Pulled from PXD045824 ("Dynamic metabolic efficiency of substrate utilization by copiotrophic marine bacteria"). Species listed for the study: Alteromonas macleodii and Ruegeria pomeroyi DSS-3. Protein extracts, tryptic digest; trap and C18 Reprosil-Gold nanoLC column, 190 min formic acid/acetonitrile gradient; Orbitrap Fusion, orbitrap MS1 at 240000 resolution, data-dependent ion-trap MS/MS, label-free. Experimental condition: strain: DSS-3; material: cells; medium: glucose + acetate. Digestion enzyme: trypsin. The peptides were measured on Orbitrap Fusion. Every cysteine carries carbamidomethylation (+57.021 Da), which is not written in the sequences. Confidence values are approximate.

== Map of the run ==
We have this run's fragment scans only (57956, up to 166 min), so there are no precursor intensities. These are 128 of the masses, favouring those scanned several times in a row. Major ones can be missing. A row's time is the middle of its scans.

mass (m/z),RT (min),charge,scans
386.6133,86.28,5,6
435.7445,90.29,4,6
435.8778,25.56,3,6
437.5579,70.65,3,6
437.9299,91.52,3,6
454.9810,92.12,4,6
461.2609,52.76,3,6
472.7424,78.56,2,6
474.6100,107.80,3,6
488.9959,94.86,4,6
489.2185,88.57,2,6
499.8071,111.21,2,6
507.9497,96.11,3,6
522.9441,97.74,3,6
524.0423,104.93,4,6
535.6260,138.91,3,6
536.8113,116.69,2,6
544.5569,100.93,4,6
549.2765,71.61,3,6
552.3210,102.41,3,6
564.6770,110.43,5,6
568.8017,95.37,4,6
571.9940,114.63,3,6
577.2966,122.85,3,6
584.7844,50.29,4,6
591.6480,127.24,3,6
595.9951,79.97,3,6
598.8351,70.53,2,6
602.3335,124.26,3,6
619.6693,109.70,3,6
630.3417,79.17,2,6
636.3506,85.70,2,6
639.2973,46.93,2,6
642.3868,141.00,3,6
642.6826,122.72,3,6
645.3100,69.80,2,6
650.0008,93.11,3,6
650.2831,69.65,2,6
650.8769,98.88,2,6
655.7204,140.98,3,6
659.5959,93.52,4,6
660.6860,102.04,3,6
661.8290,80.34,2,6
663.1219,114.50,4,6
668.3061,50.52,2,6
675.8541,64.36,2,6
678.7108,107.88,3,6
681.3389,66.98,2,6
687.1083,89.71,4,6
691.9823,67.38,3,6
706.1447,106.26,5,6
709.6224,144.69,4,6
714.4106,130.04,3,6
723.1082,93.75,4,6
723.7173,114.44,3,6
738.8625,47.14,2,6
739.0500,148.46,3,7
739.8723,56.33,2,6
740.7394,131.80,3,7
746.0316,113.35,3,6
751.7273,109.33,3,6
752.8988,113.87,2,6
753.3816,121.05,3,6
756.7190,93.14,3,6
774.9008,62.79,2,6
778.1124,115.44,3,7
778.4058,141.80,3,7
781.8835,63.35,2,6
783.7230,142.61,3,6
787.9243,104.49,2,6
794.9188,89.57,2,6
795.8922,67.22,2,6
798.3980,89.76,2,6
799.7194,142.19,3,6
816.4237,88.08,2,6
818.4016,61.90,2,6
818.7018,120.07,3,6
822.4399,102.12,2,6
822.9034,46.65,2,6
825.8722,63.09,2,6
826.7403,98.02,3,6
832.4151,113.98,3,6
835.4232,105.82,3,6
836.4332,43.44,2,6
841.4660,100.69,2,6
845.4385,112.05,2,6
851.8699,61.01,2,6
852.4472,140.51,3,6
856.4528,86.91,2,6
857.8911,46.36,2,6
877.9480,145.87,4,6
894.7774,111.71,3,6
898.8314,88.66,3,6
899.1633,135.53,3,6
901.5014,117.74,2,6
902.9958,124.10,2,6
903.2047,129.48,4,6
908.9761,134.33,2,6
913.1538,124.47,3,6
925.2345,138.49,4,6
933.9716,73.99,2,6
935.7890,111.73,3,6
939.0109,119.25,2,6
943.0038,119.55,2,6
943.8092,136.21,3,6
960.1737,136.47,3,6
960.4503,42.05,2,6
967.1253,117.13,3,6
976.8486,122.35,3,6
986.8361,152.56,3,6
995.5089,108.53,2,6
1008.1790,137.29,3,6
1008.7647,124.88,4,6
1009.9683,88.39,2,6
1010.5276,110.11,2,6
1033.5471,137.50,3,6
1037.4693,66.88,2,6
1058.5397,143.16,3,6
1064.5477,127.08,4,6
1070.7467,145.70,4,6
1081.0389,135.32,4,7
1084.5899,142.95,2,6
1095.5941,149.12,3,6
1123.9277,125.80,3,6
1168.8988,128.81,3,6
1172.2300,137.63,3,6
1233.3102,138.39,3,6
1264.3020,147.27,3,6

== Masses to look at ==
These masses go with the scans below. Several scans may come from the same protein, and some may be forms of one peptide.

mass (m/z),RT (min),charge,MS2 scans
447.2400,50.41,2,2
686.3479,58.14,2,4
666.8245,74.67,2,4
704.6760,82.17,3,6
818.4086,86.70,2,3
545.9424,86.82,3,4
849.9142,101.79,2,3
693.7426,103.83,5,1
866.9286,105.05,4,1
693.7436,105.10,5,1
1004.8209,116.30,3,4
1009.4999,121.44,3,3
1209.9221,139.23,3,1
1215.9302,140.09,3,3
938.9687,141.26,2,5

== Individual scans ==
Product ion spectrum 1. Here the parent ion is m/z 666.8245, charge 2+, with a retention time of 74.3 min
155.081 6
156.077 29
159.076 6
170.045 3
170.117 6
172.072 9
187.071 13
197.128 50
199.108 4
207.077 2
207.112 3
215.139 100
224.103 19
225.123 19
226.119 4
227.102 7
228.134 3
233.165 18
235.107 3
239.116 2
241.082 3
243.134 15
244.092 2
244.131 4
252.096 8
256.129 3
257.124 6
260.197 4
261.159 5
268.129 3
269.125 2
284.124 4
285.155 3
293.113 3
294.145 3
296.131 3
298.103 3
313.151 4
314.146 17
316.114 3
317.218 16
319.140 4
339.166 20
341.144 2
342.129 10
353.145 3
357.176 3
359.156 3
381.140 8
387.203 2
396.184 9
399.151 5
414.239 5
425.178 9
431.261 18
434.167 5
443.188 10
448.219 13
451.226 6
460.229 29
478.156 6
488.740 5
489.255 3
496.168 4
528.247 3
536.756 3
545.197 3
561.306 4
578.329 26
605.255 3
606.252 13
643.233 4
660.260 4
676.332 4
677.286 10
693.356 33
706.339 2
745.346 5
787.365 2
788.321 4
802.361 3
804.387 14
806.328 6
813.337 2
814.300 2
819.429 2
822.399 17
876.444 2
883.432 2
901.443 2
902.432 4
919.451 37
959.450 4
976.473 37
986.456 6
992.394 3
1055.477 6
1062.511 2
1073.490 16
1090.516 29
Shortlist:
1. EINGPEDFNGLK	99%
Peak identities: 155.081 int. GP | 172.072 int. NG | 199.108 int. PE-CO | 215.139 a2 | 225.123 b2-H2O | 227.102 int. PE | 228.134 int. IN | 243.134 b2 | 260.197 y2 | 269.125 int. NGP | 284.124 int. GPE | 285.155 int. ING | 317.218 y3 | 319.140 int. FNG | 339.166 b3-H2O | 342.129 int. PED | 357.176 b3 | 396.184 b4-H2O | 399.151 int. GPED | 414.239 y4-NH3 | 431.261 y4 | 434.167 int. DFNG | 451.226 y8-H2O++ | 460.229 y8++ | 488.740 y9++ | 536.756 y10-H2O++ | 561.306 y5-NH3 | 578.329 y5 | 660.260 int. PEDFNG | 676.332 y6-NH3 | 693.356 y6 | 804.387 y7-H2O | 822.399 y7 | 901.443 y8-H2O | 902.432 y8-NH3 | 919.451 y8 | 959.450 y9-NH3 | 976.473 y9 | 1073.490 y10-NH3 | 1090.516 y10
Likely co-fragmented peptide: FLDKDSLGEGEEAYEGTH, charge 3, m/z 666.30; its peaks: 156.077 y1 | 257.124 y2 | 261.159 b2 | 314.146 y3 | 443.188 y4 | 606.252 y5 | 677.286 y6 | 706.339 b6 | 806.328 y7 | 819.429 b7 | 876.444 b8 | 992.394 y9 | 1062.511 b10

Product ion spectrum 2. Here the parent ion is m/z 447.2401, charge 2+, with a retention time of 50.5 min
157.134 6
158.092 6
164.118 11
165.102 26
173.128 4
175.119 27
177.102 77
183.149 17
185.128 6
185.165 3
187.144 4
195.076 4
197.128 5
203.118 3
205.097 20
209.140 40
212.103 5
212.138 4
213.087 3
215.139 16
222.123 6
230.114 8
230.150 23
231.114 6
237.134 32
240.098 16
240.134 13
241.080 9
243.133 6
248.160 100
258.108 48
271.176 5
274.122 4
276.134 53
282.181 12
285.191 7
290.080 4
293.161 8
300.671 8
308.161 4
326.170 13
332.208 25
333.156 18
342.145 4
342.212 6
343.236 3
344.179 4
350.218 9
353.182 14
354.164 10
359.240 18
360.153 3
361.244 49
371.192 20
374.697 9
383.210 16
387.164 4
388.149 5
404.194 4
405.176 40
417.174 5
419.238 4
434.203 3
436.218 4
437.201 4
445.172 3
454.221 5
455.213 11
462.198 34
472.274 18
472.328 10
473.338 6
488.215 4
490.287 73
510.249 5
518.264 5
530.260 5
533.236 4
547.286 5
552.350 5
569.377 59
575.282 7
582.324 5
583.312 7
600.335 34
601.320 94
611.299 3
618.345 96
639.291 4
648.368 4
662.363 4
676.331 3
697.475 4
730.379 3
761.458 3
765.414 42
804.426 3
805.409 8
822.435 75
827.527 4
Shortlist:
1. AGFQEITK	99%
Peak identities: 177.102 int. GF-CO | 187.144 int. IT-CO | 197.128 int. IT-H2O | 205.097 int. GF | 215.139 int. IT | 230.114 int. QE-CO | 230.150 y2-H2O | 237.134 y4-NH3++ | 240.098 int. QE-H2O | 243.133 int. EI | 248.160 y2 | 258.108 int. QE | 276.134 b3 | 300.671 y5-H2O++ | 326.170 int. EIT-H2O | 333.156 int. GFQ | 343.236 y3-H2O | 344.179 int. EIT | 353.182 int. QEI-H2O | 361.244 y3 | 371.192 int. QEI | 374.697 y6-NH3++ | 383.210 y6++ | 387.164 b4-NH3 | 404.194 b4 | 405.176 int. FQE | 462.198 int. GFQE | 472.274 y4-H2O | 490.287 y4 | 518.264 int. FQEI | 533.236 b5 | 600.335 y5-H2O | 601.320 y5-NH3 | 618.345 y5 | 765.414 y6 | 804.426 y7-H2O | 805.409 y7-NH3 | 822.435 y7
Likely co-fragmented peptide: HVLCEKPIALR, charge 3, m/z 445.92; its peaks: 175.119 y1 | 350.218 b3 | 359.240 y3 | 510.249 b4 | 569.377 y5 | 639.291 b5 | 697.475 y6

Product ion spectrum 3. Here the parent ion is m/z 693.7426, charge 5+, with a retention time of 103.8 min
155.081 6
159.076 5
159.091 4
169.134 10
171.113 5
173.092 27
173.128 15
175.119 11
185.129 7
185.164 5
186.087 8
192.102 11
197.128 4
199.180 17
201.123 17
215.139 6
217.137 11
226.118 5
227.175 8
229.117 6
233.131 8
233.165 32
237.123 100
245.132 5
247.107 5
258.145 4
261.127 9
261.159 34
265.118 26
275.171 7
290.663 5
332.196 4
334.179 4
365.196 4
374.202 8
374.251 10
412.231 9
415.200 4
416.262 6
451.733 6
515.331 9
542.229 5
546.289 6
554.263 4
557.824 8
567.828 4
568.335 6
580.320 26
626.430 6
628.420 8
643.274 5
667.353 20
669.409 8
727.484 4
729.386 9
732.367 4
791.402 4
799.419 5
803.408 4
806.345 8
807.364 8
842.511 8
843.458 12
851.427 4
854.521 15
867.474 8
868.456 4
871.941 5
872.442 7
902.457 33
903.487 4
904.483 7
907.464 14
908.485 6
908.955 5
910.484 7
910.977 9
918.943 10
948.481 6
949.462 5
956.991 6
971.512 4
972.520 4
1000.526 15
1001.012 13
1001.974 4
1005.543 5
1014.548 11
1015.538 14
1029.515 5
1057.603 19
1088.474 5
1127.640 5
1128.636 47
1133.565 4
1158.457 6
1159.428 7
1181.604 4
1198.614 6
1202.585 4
Shortlist:
1. TYYTAGFHEPGAGLSVATNREVFESLSPAHQK	90%
Peak identities: 186.087 int. GAG | 226.118 int. PGA | 237.123 a2 | 247.107 b2-H2O | 258.145 y2-NH3 | 265.118 b2 | 275.171 y2 | 290.663 y5++ | 334.179 y6++ | 412.231 y3 | 580.320 y5 | 667.353 y6 | 867.474 y8 | 871.941 y15++ | 872.442 y15++ isotope | 907.464 y16++ | 948.481 y17-NH3++ | 956.991 y17++

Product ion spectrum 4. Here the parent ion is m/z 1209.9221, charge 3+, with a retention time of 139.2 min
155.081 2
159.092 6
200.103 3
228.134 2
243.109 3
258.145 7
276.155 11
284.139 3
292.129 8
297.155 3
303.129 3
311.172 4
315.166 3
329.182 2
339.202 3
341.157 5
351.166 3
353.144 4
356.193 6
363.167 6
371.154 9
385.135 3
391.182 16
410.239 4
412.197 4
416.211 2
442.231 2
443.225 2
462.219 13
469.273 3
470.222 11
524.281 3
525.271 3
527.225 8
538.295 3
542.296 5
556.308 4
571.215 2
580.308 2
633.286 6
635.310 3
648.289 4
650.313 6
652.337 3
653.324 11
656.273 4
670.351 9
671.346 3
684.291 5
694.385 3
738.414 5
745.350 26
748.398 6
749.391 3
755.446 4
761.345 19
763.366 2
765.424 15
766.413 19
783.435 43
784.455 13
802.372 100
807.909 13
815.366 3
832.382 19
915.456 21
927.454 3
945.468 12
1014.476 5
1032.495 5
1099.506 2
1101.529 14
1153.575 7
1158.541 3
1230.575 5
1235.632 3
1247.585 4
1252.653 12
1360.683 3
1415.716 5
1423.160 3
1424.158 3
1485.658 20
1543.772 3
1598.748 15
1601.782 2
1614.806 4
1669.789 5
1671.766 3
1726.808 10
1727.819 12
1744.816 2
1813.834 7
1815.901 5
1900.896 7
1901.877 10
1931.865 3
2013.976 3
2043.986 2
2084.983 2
Shortlist:
1. LGASVQNIPGSEVYQALSSGAID[Dehydrated]GTEWIGPWADEK	65%
2. LGASVQNIPGSEVYQALSSGAIDGT[Dehydrated]EWIGPWADEK	20%
Positional isomers that this scan does not fully resolve.
Peak identities (top candidate): 155.081 int. PG | 159.092 immonium W | 200.103 int. QA | 228.134 int. VQ | 243.109 int. QN | 258.145 y2-H2O | 276.155 y2 | 284.139 int. PW | 292.129 int. YQ | 297.155 int. SVQ-H2O | 303.129 int. SSGA | 311.172 b4-H2O | 315.166 int. SVQ | 329.182 b4 | 356.193 int. QNI | 363.167 int. YQA | 371.154 int. PGSE | 385.135 int. D[Dehydrated]GTE | 391.182 y3 | 410.239 b5-H2O | 412.197 int. GPWA | 462.219 y4 | 470.222 int. PGSEV | 538.295 b6-H2O | 556.308 b6 | 633.286 int. PGSEVY | 652.337 b7-H2O | 653.324 b7-NH3 | 670.351 b7 | 745.350 y6 | 765.424 b8-H2O | 766.413 b8-NH3 | 783.435 b8 | 802.372 y7 | 915.456 y8 | 1101.529 y9 | 1153.575 b12 | 1230.575 y10 | 1235.632 b13-NH3 | 1252.653 b13 | 1415.716 b14 | 1423.160 y27++ | 1485.658 y13 | 1543.772 b15 | 1598.748 y14 | 1614.806 b16 | 1669.789 y15 | 1726.808 y16 | 1727.819 y16 isotope | 1813.834 y17 | 2084.983 y20

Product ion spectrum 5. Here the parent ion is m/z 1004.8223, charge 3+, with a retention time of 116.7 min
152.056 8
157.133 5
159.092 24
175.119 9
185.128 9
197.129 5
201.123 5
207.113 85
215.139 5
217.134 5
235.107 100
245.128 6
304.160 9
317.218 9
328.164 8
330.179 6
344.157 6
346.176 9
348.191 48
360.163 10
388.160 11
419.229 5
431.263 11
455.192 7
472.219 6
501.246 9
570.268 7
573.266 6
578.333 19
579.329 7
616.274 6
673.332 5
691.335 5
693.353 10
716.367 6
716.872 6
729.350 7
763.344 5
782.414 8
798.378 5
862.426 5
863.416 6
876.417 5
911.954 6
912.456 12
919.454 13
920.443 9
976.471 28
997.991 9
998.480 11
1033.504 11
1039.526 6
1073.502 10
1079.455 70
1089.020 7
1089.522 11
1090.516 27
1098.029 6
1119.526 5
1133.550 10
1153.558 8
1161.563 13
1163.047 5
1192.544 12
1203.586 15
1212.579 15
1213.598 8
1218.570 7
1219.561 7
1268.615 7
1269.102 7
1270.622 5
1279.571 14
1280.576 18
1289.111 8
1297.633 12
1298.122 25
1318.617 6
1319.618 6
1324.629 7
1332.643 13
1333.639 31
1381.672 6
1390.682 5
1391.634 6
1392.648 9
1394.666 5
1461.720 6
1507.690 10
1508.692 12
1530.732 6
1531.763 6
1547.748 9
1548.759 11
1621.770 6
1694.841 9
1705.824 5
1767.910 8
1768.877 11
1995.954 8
Against scan 1, this peptide measures about 1679.81 Da heavier. The peaks in common include scan 1's y3, y4, y5, y6, y8, y9 and y10.
Shortlist:
1. SFLAGNTGAQAGGWFSKEINGPEDFNGLK	99%
Peak identities: 157.133 int. LA-CO | 159.092 immonium W | 185.128 int. LA | 207.113 a2 | 235.107 b2 | 317.218 y3 | 328.164 int. GAQA | 330.179 b3-H2O | 344.157 int. AGNT | 348.191 b3 | 419.229 b4 | 431.263 y4 | 573.266 b6-NH3 | 578.333 y5 | 673.332 b7-H2O | 691.335 b7 | 693.353 y6 | 919.454 y8 | 976.471 y9 | 997.991 y18++ | 1033.504 y19++ | 1073.502 y10-NH3 | 1089.020 y20-NH3++ | 1089.522 y20-NH3++ isotope | 1090.516 y10 | 1161.563 y22++ | 1203.586 y11 | 1269.102 y24++ | 1289.111 y25-NH3++ | 1297.633 y25++ | 1318.617 b14 | 1319.618 b14 isotope | 1324.629 y26-NH3++ | 1332.643 y12 | 1530.732 y14-NH3 | 1547.748 y14 | 1548.759 y14 isotope | 1694.841 y15
Likely co-fragmented peptide: SGGWLDLSIPEQCRDFAG, charge 2, m/z 1004.46; its peaks: 388.160 b4 | 501.246 b5 | 616.274 b6 | 1079.455 y9 | 1192.544 y10 | 1279.571 y11 | 1392.648 y12 | 1507.690 y13

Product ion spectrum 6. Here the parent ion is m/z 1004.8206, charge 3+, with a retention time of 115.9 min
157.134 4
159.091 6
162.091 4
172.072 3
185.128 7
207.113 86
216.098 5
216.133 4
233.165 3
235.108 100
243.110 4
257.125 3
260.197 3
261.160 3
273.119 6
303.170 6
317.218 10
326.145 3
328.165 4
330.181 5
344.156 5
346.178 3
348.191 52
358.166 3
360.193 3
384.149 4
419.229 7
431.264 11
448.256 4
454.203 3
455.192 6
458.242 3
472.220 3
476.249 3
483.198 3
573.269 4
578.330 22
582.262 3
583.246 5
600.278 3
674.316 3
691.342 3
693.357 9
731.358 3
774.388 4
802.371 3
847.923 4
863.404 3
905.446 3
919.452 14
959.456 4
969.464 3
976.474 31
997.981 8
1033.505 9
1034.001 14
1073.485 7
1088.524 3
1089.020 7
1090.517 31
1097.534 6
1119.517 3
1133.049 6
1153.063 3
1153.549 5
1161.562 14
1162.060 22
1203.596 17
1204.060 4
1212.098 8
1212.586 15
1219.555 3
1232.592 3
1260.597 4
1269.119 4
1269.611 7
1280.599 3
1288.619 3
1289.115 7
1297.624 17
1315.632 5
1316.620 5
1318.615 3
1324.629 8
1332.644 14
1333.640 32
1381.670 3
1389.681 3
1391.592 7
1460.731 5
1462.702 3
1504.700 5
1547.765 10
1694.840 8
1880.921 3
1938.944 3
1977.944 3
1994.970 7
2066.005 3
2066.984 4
The same precursor as scan 5. The peaks in common include that scan's y12, y14, y15, y18++, y19++, y22++, y24++ and y25++.
Shortlist:
1. SFLAGNTGAQAGGWFSKEINGPEDFNGLK	99%
Peak identities: 157.134 int. LA-CO | 159.091 immonium W | 172.072 int. GN | 185.128 int. LA | 207.113 a2 | 216.098 int. NT | 216.133 y4++ | 233.165 int. FL-CO | 235.108 b2 | 243.110 int. AGN | 257.125 int. GAQ | 260.197 y2 | 261.160 int. FL | 273.119 int. GNT | 317.218 y3 | 328.165 int. GAQA | 330.181 b3-H2O | 344.156 int. AGNT | 348.191 b3 | 419.229 b4 | 431.264 y4 | 448.256 a5 | 458.242 b5-H2O | 476.249 b5 | 573.269 b6-NH3 | 578.330 y5 | 674.316 b7-NH3 | 691.342 b7 | 693.357 y6 | 774.388 y14++ | 802.371 b9-NH3 | 847.923 y15++ | 919.452 y8 | 959.456 y9-NH3 | 969.464 y17++ | 976.474 y9 | 997.981 y18++ | 1033.505 y19++ | 1034.001 y19++ isotope | 1073.485 y10-NH3 | 1088.524 y20-H2O++ | 1089.020 y20-NH3++ | 1090.517 y10 | 1097.534 y20++ | 1133.049 y21++ | 1161.562 y22++ | 1162.060 y22++ isotope | 1203.596 y11 | 1212.098 y23++ | 1260.597 y24-NH3++ | 1269.119 y24++ | 1269.611 y24++ isotope | 1288.619 y25-H2O++ | 1289.115 y25-NH3++ | 1297.624 y25++ | 1315.632 y12-NH3 | 1318.615 b14 | 1324.629 y26-NH3++ | 1332.644 y12 | 1389.681 y27++ | 1460.731 y13 | 1547.765 y14 | 1694.840 y15 | 1880.921 y16 | 1977.944 y18-NH3 | 1994.970 y18 | 2066.005 y19

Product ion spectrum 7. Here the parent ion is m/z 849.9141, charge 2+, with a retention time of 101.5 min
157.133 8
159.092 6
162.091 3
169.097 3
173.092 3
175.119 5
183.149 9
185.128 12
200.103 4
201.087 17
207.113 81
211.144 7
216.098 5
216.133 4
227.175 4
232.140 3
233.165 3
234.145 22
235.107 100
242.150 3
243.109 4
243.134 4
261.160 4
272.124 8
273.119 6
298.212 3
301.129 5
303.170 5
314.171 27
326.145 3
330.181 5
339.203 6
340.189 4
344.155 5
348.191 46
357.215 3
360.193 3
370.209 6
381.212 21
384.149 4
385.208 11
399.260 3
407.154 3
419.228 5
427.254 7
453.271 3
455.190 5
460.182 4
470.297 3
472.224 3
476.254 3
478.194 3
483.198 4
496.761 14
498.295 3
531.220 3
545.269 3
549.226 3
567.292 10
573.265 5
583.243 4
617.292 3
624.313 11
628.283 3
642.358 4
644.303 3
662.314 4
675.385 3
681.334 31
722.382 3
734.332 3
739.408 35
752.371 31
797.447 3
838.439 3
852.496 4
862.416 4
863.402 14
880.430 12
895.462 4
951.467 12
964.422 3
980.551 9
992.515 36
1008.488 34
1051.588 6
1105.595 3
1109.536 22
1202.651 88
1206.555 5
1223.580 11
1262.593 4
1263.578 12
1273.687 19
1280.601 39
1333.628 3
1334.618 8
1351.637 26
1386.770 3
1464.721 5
Compared with scan 6, this peptide measures about 1313.63 Da lighter. The peaks in common include scan 6's b2, b3, b4 and b5. Shifted by that mass: that scan's y14 to 234.145 (y2 here), y15 to 381.212 (y3 here), y16 to 567.292 (y4 here), y18 to 681.334 (y6 here), y19 to 752.371 (y7 here).
Shortlist:
1. SFLAGNTGAQAGGWFSK	99%
Peak identities: 157.133 int. LA-CO | 159.092 immonium W | 185.128 int. LA | 200.103 int. AQ | 207.113 a2 | 216.098 int. NT | 216.133 y2-H2O | 233.165 int. FL-CO | 234.145 y2 | 235.107 b2 | 242.150 int. LAG | 243.109 int. AGN | 261.160 int. FL | 273.119 int. GNT | 301.129 int. GGW | 330.181 b3-H2O | 344.155 int. AGNT | 348.191 b3 | 381.212 y3 | 419.228 b4 | 476.254 b5 | 567.292 y4 | 573.265 b6-NH3 | 624.313 y5 | 681.334 y6 | 752.371 y7 | 862.416 y8-H2O | 863.402 y8-NH3 | 880.430 y8 | 951.467 y9 | 1008.488 y10 | 1109.536 y11 | 1206.555 y12-NH3 | 1223.580 y12 | 1262.593 y13-H2O | 1263.578 y13-NH3 | 1280.601 y13 | 1333.628 y14-H2O | 1334.618 y14-NH3 | 1351.637 y14 | 1464.721 y15

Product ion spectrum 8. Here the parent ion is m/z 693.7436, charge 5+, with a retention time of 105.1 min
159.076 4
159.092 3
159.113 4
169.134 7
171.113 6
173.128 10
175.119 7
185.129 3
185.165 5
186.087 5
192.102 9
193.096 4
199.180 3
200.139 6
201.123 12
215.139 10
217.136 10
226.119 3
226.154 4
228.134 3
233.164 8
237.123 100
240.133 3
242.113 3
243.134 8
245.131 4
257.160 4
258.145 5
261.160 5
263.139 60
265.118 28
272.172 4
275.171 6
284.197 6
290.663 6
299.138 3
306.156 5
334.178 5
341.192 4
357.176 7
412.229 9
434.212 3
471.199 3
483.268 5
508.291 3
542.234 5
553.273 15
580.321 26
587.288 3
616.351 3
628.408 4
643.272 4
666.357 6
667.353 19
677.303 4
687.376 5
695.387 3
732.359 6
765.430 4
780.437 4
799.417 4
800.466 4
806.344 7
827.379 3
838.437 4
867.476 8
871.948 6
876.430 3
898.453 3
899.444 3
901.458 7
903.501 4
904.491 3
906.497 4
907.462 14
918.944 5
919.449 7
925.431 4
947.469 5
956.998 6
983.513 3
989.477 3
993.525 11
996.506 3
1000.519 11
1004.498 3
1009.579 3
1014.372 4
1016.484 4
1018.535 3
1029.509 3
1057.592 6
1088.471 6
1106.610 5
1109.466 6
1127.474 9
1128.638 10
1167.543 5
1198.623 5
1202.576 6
The same precursor as scan 3. Recurring here: scan 3's y5, y5++, y6, y6++, y8, y15++, y16++ and y17++.
Shortlist:
1. TYYTAGFHEPGAGLSVATNREVFESLSPAHQK	90%
Peak identities: 186.087 int. GAG | 226.119 int. PGA | 237.123 a2 | 257.160 y2-H2O | 258.145 y2-NH3 | 265.118 b2 | 275.171 y2 | 290.663 y5++ | 306.156 int. PAH | 334.178 y6++ | 412.229 y3 | 434.212 int. PAHQ | 471.199 int. GFHE | 483.268 y4 | 580.321 y5 | 667.353 y6 | 780.437 y7 | 867.476 y8 | 871.948 y15++ | 898.453 y16-H2O++ | 907.462 y16++ | 956.998 y17++ | 996.506 y9 | 1000.519 y18++

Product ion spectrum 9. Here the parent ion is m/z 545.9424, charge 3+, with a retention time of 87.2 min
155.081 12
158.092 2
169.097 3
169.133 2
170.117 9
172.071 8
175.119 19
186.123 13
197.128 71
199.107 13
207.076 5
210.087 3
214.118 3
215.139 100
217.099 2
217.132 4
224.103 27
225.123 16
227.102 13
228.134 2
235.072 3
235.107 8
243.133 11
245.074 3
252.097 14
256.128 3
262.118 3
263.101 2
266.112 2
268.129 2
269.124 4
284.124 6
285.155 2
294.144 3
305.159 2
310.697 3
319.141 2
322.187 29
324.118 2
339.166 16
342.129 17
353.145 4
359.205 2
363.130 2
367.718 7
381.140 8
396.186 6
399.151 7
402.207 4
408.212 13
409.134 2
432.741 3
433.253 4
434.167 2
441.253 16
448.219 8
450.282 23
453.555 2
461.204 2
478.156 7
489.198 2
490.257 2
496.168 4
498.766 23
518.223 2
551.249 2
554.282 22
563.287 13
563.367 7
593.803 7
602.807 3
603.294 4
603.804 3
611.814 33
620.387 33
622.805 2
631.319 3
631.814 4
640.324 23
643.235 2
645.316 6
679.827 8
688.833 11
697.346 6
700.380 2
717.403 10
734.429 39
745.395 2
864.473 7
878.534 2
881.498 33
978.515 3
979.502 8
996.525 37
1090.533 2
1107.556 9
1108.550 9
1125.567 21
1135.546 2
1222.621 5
Relative to scan 1, the neutral mass is about 303.17 Da heavier. Shared peaks include that scan's b2. Shifted by that mass: scan 1's y2 to 563.367 (y4 here), y3 to 620.387 (y5 here), y4 to 734.429 (y6 here), y5 to 881.498 (y7 here), y6 to 996.525 (y8 here).
Shortlist:
1. EINGPEDFNGLKFR	99%
Peak identities: 155.081 int. GP | 158.092 y1-NH3 | 172.071 int. NG | 175.119 y1 | 199.107 int. PE-CO | 215.139 a2 | 217.132 y3-NH3++ | 225.123 b2-H2O | 227.102 int. PE | 228.134 int. IN | 235.107 int. DF-CO | 243.133 b2 | 262.118 int. FN | 263.101 int. DF | 266.112 int. GPE-H2O | 269.124 int. NGP | 284.124 int. GPE | 285.155 int. ING | 305.159 y2-NH3 | 310.697 y5++ | 319.141 int. FNG | 322.187 y2 | 324.118 int. PED-H2O | 339.166 b3-H2O | 342.129 int. PED | 359.205 y6-NH3++ | 367.718 y6++ | 396.186 b4-H2O | 399.151 int. GPED | 432.741 y7-NH3++ | 433.253 y3-NH3 | 434.167 int. DFNG | 441.253 y7++ | 450.282 y3 | 489.198 int. PEDF | 490.257 y8-NH3++ | 498.766 y8++ | 554.282 y9-H2O++ | 563.287 y9++ | 563.367 y4 | 602.807 y10-H2O++ | 603.294 y10-NH3++ | 611.814 y10++ | 620.387 y5 | 631.319 y11-H2O++ | 631.814 y11-NH3++ | 640.324 y11++ | 688.833 y12-NH3++ | 697.346 y12++ | 717.403 y6-NH3 | 734.429 y6 | 864.473 y7-NH3 | 881.498 y7 | 978.515 y8-H2O | 979.502 y8-NH3 | 996.525 y8 | 1107.556 y9-H2O | 1108.550 y9-NH3 | 1125.567 y9 | 1222.621 y10

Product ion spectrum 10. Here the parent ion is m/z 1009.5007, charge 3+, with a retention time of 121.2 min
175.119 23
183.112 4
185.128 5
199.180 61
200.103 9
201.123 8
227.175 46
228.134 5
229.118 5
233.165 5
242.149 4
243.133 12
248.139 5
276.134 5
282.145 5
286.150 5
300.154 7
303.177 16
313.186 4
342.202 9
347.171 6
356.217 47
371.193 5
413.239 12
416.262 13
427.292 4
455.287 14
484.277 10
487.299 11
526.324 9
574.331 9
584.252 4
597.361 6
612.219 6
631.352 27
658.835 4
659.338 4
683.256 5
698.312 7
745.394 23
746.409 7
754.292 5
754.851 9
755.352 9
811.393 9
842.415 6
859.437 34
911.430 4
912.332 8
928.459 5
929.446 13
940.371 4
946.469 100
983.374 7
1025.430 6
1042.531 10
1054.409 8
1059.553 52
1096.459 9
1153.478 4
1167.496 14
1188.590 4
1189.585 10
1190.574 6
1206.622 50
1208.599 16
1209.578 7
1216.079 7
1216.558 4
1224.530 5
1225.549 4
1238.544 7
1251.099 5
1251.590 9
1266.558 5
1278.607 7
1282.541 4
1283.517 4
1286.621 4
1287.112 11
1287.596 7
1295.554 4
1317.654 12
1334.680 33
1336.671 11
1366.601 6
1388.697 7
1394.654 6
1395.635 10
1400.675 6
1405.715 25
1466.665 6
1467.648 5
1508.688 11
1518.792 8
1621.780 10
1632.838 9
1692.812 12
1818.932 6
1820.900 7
Shortlist:
1. IIEVAAGECHQWNLAQFLSNNGSALQR	99%
Peak identities: 175.119 y1 | 183.112 int. LS-H2O | 185.128 int. LA | 199.180 a2 | 200.103 int. AQ | 201.123 int. LS | 227.175 b2 | 228.134 int. NL | 229.118 int. EV | 242.149 int. LQ | 243.133 int. IE | 248.139 int. QF-CO | 276.134 int. QF | 282.145 int. EVA-H2O | 286.150 y2-NH3 | 300.154 int. EVA | 303.177 y2 | 313.186 int. LAQ | 342.202 int. IEV | 347.171 int. AQF | 356.217 b3 | 371.193 int. EVAA | 413.239 int. IEVA | 416.262 y3 | 427.292 a4 | 455.287 b4 | 487.299 y4 | 526.324 b5 | 574.331 y5 | 597.361 b6 | 631.352 y6 | 658.835 y12-H2O++ | 659.338 y12-NH3++ | 745.394 y7 | 754.851 b13++ | 755.352 b13++ isotope | 811.393 b14++ | 842.415 y8-NH3 | 859.437 y8 | 928.459 y9-H2O | 929.446 y9-NH3 | 946.469 y9 | 1042.531 y18++ | 1059.553 y10 | 1189.585 y11-NH3 | 1206.622 y11 | 1251.099 y22++ | 1286.621 y23++ | 1287.112 y23++ isotope | 1317.654 y12-NH3 | 1334.680 y12 | 1388.697 y13-NH3 | 1394.654 b12 | 1400.675 y25++ | 1405.715 y13 | 1508.688 b13 | 1518.792 y14 | 1621.780 b14 | 1632.838 y15 | 1692.812 b15 | 1818.932 y16

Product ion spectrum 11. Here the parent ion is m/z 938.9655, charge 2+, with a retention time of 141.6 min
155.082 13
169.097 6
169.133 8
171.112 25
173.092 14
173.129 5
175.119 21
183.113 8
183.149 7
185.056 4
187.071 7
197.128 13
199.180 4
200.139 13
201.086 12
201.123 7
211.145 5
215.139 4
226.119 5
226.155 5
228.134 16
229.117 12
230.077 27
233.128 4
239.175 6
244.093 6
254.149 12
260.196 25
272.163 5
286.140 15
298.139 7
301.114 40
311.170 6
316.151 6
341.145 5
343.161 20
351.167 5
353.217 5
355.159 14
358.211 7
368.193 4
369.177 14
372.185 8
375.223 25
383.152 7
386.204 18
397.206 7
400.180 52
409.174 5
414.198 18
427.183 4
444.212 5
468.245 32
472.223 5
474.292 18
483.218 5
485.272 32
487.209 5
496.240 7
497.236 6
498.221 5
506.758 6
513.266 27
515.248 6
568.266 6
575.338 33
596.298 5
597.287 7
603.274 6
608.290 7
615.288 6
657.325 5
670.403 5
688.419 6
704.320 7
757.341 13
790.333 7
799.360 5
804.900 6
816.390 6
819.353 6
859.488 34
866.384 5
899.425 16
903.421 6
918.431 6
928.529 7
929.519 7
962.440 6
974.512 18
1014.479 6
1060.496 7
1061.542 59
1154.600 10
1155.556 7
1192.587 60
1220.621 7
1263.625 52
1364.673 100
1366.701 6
Shortlist:
1. VADNITAMSDGNLTVDLK	99%
Peak identities: 155.082 int. TA-H2O | 171.112 b2 | 173.092 int. TA | 173.129 int. TV-CO | 183.113 int. TV-H2O | 187.071 int. AD | 197.128 int. IT-H2O | 200.139 int. NI-CO | 201.123 int. TV | 215.139 int. IT | 228.134 int. NI | 229.117 int. DL | 230.077 int. DN | 260.196 y2 | 286.140 b3 | 298.139 int. TVD-H2O | 301.114 int. ADN | 316.151 int. TVD | 343.161 int. DNI | 372.185 a4 | 375.223 y3 | 383.152 b4-NH3 | 386.204 int. GNLT | 400.180 b4 | 414.198 int. ADNI | 474.292 y4 | 485.272 a5 | 496.240 b5-NH3 | 513.266 b5 | 575.338 y5 | 596.298 b6-H2O | 597.287 b6-NH3 | 670.403 y6-H2O | 688.419 y6 | 799.360 b8-NH3 | 816.390 b8 | 859.488 y8 | 903.421 b9 | 974.512 y9 | 1061.542 y10 | 1192.587 y11 | 1263.625 y12 | 1364.673 y13

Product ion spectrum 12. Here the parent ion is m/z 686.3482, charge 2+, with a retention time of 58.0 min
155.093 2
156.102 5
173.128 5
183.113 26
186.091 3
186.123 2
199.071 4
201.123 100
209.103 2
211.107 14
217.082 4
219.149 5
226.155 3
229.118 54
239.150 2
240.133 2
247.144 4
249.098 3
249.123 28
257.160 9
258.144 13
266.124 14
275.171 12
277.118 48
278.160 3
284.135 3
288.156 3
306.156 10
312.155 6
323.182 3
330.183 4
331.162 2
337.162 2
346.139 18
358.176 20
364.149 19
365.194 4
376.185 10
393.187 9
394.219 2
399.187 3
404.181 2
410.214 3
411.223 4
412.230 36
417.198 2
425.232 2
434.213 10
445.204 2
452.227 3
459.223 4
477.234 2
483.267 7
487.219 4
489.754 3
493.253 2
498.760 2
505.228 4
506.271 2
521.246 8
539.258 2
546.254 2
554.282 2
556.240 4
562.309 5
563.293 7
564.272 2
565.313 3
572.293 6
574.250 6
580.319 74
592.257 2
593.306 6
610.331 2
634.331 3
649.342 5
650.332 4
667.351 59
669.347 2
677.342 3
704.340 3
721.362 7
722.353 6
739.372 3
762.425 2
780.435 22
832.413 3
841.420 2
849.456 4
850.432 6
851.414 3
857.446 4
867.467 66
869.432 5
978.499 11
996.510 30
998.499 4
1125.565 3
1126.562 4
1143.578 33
Compared with scan 3, this peptide measures about 2092.99 Da lighter. Shared peaks include scan 3's y2, y3, y5, y6 and y8.
Shortlist:
1. EVFESLSPAHQK	99%
Peak identities: 199.071 int. ES-H2O | 201.123 a2 | 209.103 int. AH | 211.107 b2-H2O | 217.082 int. ES | 219.149 int. VF-CO | 229.118 b2 | 247.144 int. VF | 249.123 int. FE-CO | 257.160 y2-H2O | 258.144 y2-NH3 | 266.124 int. HQ | 275.171 y2 | 277.118 int. FE | 288.156 int. SLS | 306.156 int. PAH | 337.162 int. AHQ | 346.139 int. FES-H2O | 358.176 b3-H2O | 364.149 int. FES | 376.185 b3 | 393.187 int. SPAH | 394.219 y3-H2O | 412.230 y3 | 417.198 int. ESLS | 425.232 y8-H2O++ | 434.213 int. PAHQ | 477.234 a4 | 483.267 y4 | 487.219 b4-H2O | 489.754 y9-H2O++ | 498.760 y9++ | 505.228 b4 | 563.293 y5-NH3 | 572.293 y10++ | 574.250 b5-H2O | 580.319 y5 | 592.257 b5 | 649.342 y6-H2O | 667.351 y6 | 677.342 prec-H2O++ | 762.425 y7-H2O | 780.435 y7 | 849.456 y8-H2O | 867.467 y8 | 978.499 y9-H2O | 996.510 y9 | 1125.565 y10-H2O | 1126.562 y10-NH3 | 1143.578 y10

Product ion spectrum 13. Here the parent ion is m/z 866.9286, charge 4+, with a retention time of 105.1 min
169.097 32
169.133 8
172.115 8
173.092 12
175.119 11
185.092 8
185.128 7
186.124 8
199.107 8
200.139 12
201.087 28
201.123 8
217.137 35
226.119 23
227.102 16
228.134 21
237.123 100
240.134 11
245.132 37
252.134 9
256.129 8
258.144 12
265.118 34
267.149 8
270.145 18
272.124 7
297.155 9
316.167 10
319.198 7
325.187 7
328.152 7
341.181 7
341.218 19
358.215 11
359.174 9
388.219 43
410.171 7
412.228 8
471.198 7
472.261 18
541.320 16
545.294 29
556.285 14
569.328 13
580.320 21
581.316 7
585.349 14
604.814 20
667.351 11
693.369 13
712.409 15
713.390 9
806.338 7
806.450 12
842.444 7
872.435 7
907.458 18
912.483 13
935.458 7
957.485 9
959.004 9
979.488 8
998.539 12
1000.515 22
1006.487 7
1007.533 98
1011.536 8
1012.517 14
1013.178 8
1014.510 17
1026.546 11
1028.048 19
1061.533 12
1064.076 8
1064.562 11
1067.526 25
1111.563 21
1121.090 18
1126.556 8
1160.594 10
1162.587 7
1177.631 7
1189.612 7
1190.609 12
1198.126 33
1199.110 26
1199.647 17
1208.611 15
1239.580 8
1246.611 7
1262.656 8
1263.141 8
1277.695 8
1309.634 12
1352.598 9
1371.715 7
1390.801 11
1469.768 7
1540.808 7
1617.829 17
The same neutral mass as scan 8, at another charge and at about the same time. The peaks in common include that scan's b2, y3, y5, y6, y16++ and y18++.
Shortlist:
1. TYYTAGFHEPGAGLSVATNREVFESLSPAHQK	90%
Peak identities: 226.119 int. PGA | 237.123 a2 | 256.129 int. SPA | 258.144 y2-NH3 | 265.118 b2 | 410.171 b3-H2O | 412.228 y3 | 471.198 int. GFHE | 580.320 y5 | 667.351 y6 | 907.458 y16++ | 979.488 y28+++ | 1000.515 y18++ | 1013.178 y29+++ | 1067.526 y30+++ | 1121.090 y21++ | 1126.556 y10-NH3 | 1189.612 y23-NH3++ | 1198.126 y23++ | 1262.656 y24++ | 1352.598 b13 | 1371.715 y12
Likely co-fragmented peptide: MLLNLPPAVRGDLPPPEAATPETAK, charge 3, m/z 866.80; its peaks: 245.132 b2 | 319.198 y3 | 358.215 b3 | 472.261 b4 | 545.294 y5 | 1014.510 y10 | 1111.563 y11 | 1208.611 y12

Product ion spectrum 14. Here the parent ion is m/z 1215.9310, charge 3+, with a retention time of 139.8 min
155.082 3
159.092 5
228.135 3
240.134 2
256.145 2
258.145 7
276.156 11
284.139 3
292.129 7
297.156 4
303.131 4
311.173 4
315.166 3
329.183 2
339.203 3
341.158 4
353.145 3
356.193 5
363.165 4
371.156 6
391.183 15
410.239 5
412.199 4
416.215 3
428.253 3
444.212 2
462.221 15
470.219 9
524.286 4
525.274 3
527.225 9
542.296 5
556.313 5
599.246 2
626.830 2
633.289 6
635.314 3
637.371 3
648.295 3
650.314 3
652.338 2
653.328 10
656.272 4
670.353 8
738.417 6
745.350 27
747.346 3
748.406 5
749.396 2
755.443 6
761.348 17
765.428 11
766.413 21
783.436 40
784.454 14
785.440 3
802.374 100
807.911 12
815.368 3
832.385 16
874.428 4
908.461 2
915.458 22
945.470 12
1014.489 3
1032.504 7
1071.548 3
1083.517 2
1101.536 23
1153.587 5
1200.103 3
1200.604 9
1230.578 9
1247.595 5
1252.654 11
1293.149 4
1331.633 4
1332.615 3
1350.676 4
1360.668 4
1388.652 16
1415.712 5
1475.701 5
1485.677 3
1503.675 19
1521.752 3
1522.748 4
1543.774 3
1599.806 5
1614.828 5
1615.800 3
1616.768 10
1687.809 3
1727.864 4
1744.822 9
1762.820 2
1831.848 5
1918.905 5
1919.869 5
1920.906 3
Shortlist:
1. LGASVQNIPGSEVYQALSSGAIDGTEWIGPWADEK	99%
Peak identities: 155.082 int. PG | 159.092 immonium W | 228.135 int. VQ | 256.145 int. PW-CO | 258.145 y2-H2O | 276.156 y2 | 284.139 int. PW | 292.129 int. YQ | 297.156 int. SVQ-H2O | 303.131 int. SSGA | 311.173 b4-H2O | 315.166 int. SVQ | 329.183 b4 | 356.193 int. QNI | 363.165 int. YQA | 371.156 int. PGSE | 391.183 y3 | 410.239 b5-H2O | 412.199 int. GPWA | 428.253 b5 | 444.212 y4-H2O | 462.221 y4 | 556.313 b6 | 599.246 int. PWADE | 633.289 int. PGSEVY | 648.295 y5 | 652.338 b7-H2O | 653.328 b7-NH3 | 670.353 b7 | 745.350 y6 | 755.443 a8 | 765.428 b8-H2O | 766.413 b8-NH3 | 783.436 b8 | 802.374 y7 | 915.458 y8 | 1083.517 y9-H2O | 1101.536 y9 | 1153.587 b12 | 1230.578 y10 | 1252.654 b13 | 1331.633 y11 | 1388.652 y12 | 1415.712 b14 | 1485.677 y13-H2O | 1503.675 y13 | 1543.774 b15 | 1614.828 b16 | 1616.768 y14 | 1687.809 y15 | 1744.822 y16 | 1831.848 y17 | 1918.905 y18

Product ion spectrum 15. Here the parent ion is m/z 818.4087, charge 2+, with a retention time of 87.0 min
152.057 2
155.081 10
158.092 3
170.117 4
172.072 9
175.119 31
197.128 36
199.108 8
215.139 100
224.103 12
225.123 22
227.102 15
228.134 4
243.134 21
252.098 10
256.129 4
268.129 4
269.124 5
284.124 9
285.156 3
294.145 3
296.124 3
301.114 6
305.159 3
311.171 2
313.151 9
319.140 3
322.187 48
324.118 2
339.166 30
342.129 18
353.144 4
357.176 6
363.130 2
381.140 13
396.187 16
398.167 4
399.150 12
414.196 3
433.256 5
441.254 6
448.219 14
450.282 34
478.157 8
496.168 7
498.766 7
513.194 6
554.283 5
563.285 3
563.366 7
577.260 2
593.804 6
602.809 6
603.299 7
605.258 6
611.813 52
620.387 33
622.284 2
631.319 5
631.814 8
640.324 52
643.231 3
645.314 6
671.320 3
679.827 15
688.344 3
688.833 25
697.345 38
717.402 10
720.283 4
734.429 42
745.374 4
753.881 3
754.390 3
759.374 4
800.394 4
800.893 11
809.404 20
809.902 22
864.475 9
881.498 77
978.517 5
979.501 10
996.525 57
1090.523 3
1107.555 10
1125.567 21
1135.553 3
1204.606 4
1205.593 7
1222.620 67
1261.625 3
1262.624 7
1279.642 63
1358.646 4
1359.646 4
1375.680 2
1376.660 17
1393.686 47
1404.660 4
Same neutral mass as scan 9, in a different charge state and at about the same time. The peaks in common include scan 9's y8, y8++, y9, y9++, y10, y10++, y11++ and y12++.
Shortlist:
1. EINGPEDFNGLKFR	99%
Peak identities: 155.081 int. GP | 158.092 y1-NH3 | 172.072 int. NG | 175.119 y1 | 199.108 int. PE-CO | 215.139 a2 | 225.123 b2-H2O | 227.102 int. PE | 228.134 int. IN | 243.134 b2 | 269.124 int. NGP | 284.124 int. GPE | 285.156 int. ING | 305.159 y2-NH3 | 319.140 int. FNG | 322.187 y2 | 324.118 int. PED-H2O | 339.166 b3-H2O | 342.129 int. PED | 357.176 b3 | 396.187 b4-H2O | 398.167 int. NGPE | 399.150 int. GPED | 414.196 b4 | 433.256 y3-NH3 | 441.254 y7++ | 450.282 y3 | 498.766 y8++ | 554.283 y9-H2O++ | 563.285 y9++ | 563.366 y4 | 602.809 y10-H2O++ | 603.299 y10-NH3++ | 611.813 y10++ | 620.387 y5 | 622.284 b6-H2O | 631.319 y11-H2O++ | 631.814 y11-NH3++ | 640.324 y11++ | 688.344 y12-H2O++ | 688.833 y12-NH3++ | 697.345 y12++ | 717.402 y6-NH3 | 734.429 y6 | 745.374 y13-NH3++ | 753.881 y13++ | 809.404 prec-H2O++ | 809.902 prec-NH3++ | 864.475 y7-NH3 | 881.498 y7 | 978.517 y8-H2O | 979.501 y8-NH3 | 996.525 y8 | 1107.555 y9-H2O | 1125.567 y9 | 1204.606 y10-H2O | 1205.593 y10-NH3 | 1222.620 y10 | 1261.625 y11-H2O | 1262.624 y11-NH3 | 1279.642 y11 | 1375.680 y12-H2O | 1376.660 y12-NH3 | 1393.686 y12

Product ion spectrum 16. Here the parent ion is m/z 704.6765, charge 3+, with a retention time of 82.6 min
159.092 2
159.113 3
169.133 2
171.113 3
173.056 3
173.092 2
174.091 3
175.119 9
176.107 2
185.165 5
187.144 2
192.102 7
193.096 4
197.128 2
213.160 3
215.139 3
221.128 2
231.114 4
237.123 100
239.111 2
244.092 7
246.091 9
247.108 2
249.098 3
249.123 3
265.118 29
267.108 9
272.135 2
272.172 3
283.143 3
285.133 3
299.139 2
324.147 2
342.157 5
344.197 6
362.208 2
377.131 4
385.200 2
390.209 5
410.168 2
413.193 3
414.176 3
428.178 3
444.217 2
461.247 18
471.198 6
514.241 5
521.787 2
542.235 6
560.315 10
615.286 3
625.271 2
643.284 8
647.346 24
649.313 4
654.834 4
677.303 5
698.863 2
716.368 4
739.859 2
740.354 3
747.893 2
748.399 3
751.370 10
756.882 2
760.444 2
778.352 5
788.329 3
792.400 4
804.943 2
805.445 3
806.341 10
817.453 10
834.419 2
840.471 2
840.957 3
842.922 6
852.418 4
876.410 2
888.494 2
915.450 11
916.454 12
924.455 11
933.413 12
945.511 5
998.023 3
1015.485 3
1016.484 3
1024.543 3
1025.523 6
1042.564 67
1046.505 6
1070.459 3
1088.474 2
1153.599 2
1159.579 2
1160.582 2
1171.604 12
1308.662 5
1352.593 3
Against scan 13, this peptide measures about 1352.68 Da lighter. Shared peaks include scan 13's b2 and b13. Shifted by that mass, divided by the ion's charge: scan 13's y23++ to 521.787 (y11++ here).
Shortlist:
1. TYYTAGFHEPGAGLSVATNR	99%
Peak identities: 171.113 int. GL | 173.092 int. TA | 175.119 y1 | 237.123 a2 | 247.108 b2-H2O | 249.098 int. HE-H2O | 265.118 b2 | 267.108 int. HE | 272.135 y2-NH3 | 283.143 int. PGAG | 285.133 int. FH | 342.157 int. GFH | 390.209 y3 | 410.168 b3-H2O | 413.193 int. AGFH | 414.176 int. FHE | 428.178 b3 | 444.217 y4-NH3 | 461.247 y4 | 471.198 int. GFHE | 521.787 y11++ | 560.315 y5 | 647.346 y6 | 654.834 y13++ | 756.882 y15++ | 792.400 y16++ | 817.453 y8 | 842.922 y17++ | 888.494 y9 | 915.450 y18-H2O++ | 924.455 y18++ | 945.511 y10 | 1042.564 y11 | 1070.459 b9 | 1153.599 y12-H2O | 1171.604 y12 | 1308.662 y13 | 1352.593 b13

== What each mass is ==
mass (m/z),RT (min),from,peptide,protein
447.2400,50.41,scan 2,AGFQEITK,"Bacterial extracellular solute-binding protein, family 7 (Q5LQB9)"
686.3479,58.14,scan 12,EVFESLSPAHQK,"Bacterial extracellular solute-binding protein, family 7 (Q5LQB9)"
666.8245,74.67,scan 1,EINGPEDFNGLK,"Bacterial extracellular solute-binding protein, family 7 (Q5LQB9)"
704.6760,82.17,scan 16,TYYTAGFHEPGAGLSVATNR,"Bacterial extracellular solute-binding protein, family 7 (Q5LQB9)"
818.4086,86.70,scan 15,EINGPEDFNGLKFR,"Bacterial extracellular solute-binding protein, family 7 (Q5LQB9)"
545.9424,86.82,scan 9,EINGPEDFNGLKFR,"Bacterial extracellular solute-binding protein, family 7 (Q5LQB9)"
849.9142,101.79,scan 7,SFLAGNTGAQAGGWFSK,"Bacterial extracellular solute-binding protein, family 7 (Q5LQB9)"
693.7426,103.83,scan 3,TYYTAGFHEPGAGLSVATNREVFESLSPAHQK,"Bacterial extracellular solute-binding protein, family 7 (Q5LQB9)"
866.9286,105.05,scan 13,TYYTAGFHEPGAGLSVATNREVFESLSPAHQK,"Bacterial extracellular solute-binding protein, family 7 (Q5LQB9)"
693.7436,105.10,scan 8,TYYTAGFHEPGAGLSVATNREVFESLSPAHQK,"Bacterial extracellular solute-binding protein, family 7 (Q5LQB9)"
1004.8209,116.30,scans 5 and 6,SFLAGNTGAQAGGWFSKEINGPEDFNGLK,"Bacterial extracellular solute-binding protein, family 7 (Q5LQB9)"
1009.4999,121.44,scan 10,IIEVAAGECHQWNLAQFLSNNGSALQR,"Bacterial extracellular solute-binding protein, family 7 (Q5LQB9)"
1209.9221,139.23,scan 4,LGASVQNIPGSEVYQALSSGAID[Dehydrated]GTEWIGPWADEK (site uncertain),"Bacterial extracellular solute-binding protein, family 7 (Q5LQB9)"
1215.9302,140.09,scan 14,LGASVQNIPGSEVYQALSSGAIDGTEWIGPWADEK,"Bacterial extracellular solute-binding protein, family 7 (Q5LQB9)"
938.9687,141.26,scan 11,VADNITAMSDGNLTVDLK,"Bacterial extracellular solute-binding protein, family 7 (Q5LQB9)"

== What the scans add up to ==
- Scans 1, 2, 3, 4, 5, 6, 7, 8, 9, 10, 11, 12, 13, 14, 15 and 16: 11 peptides of Bacterial extracellular solute-binding protein, family 7 (SPO2573, Q5LQB9). These scans cover residues 55-72, 148-178 and 190-291 of its 361 residues.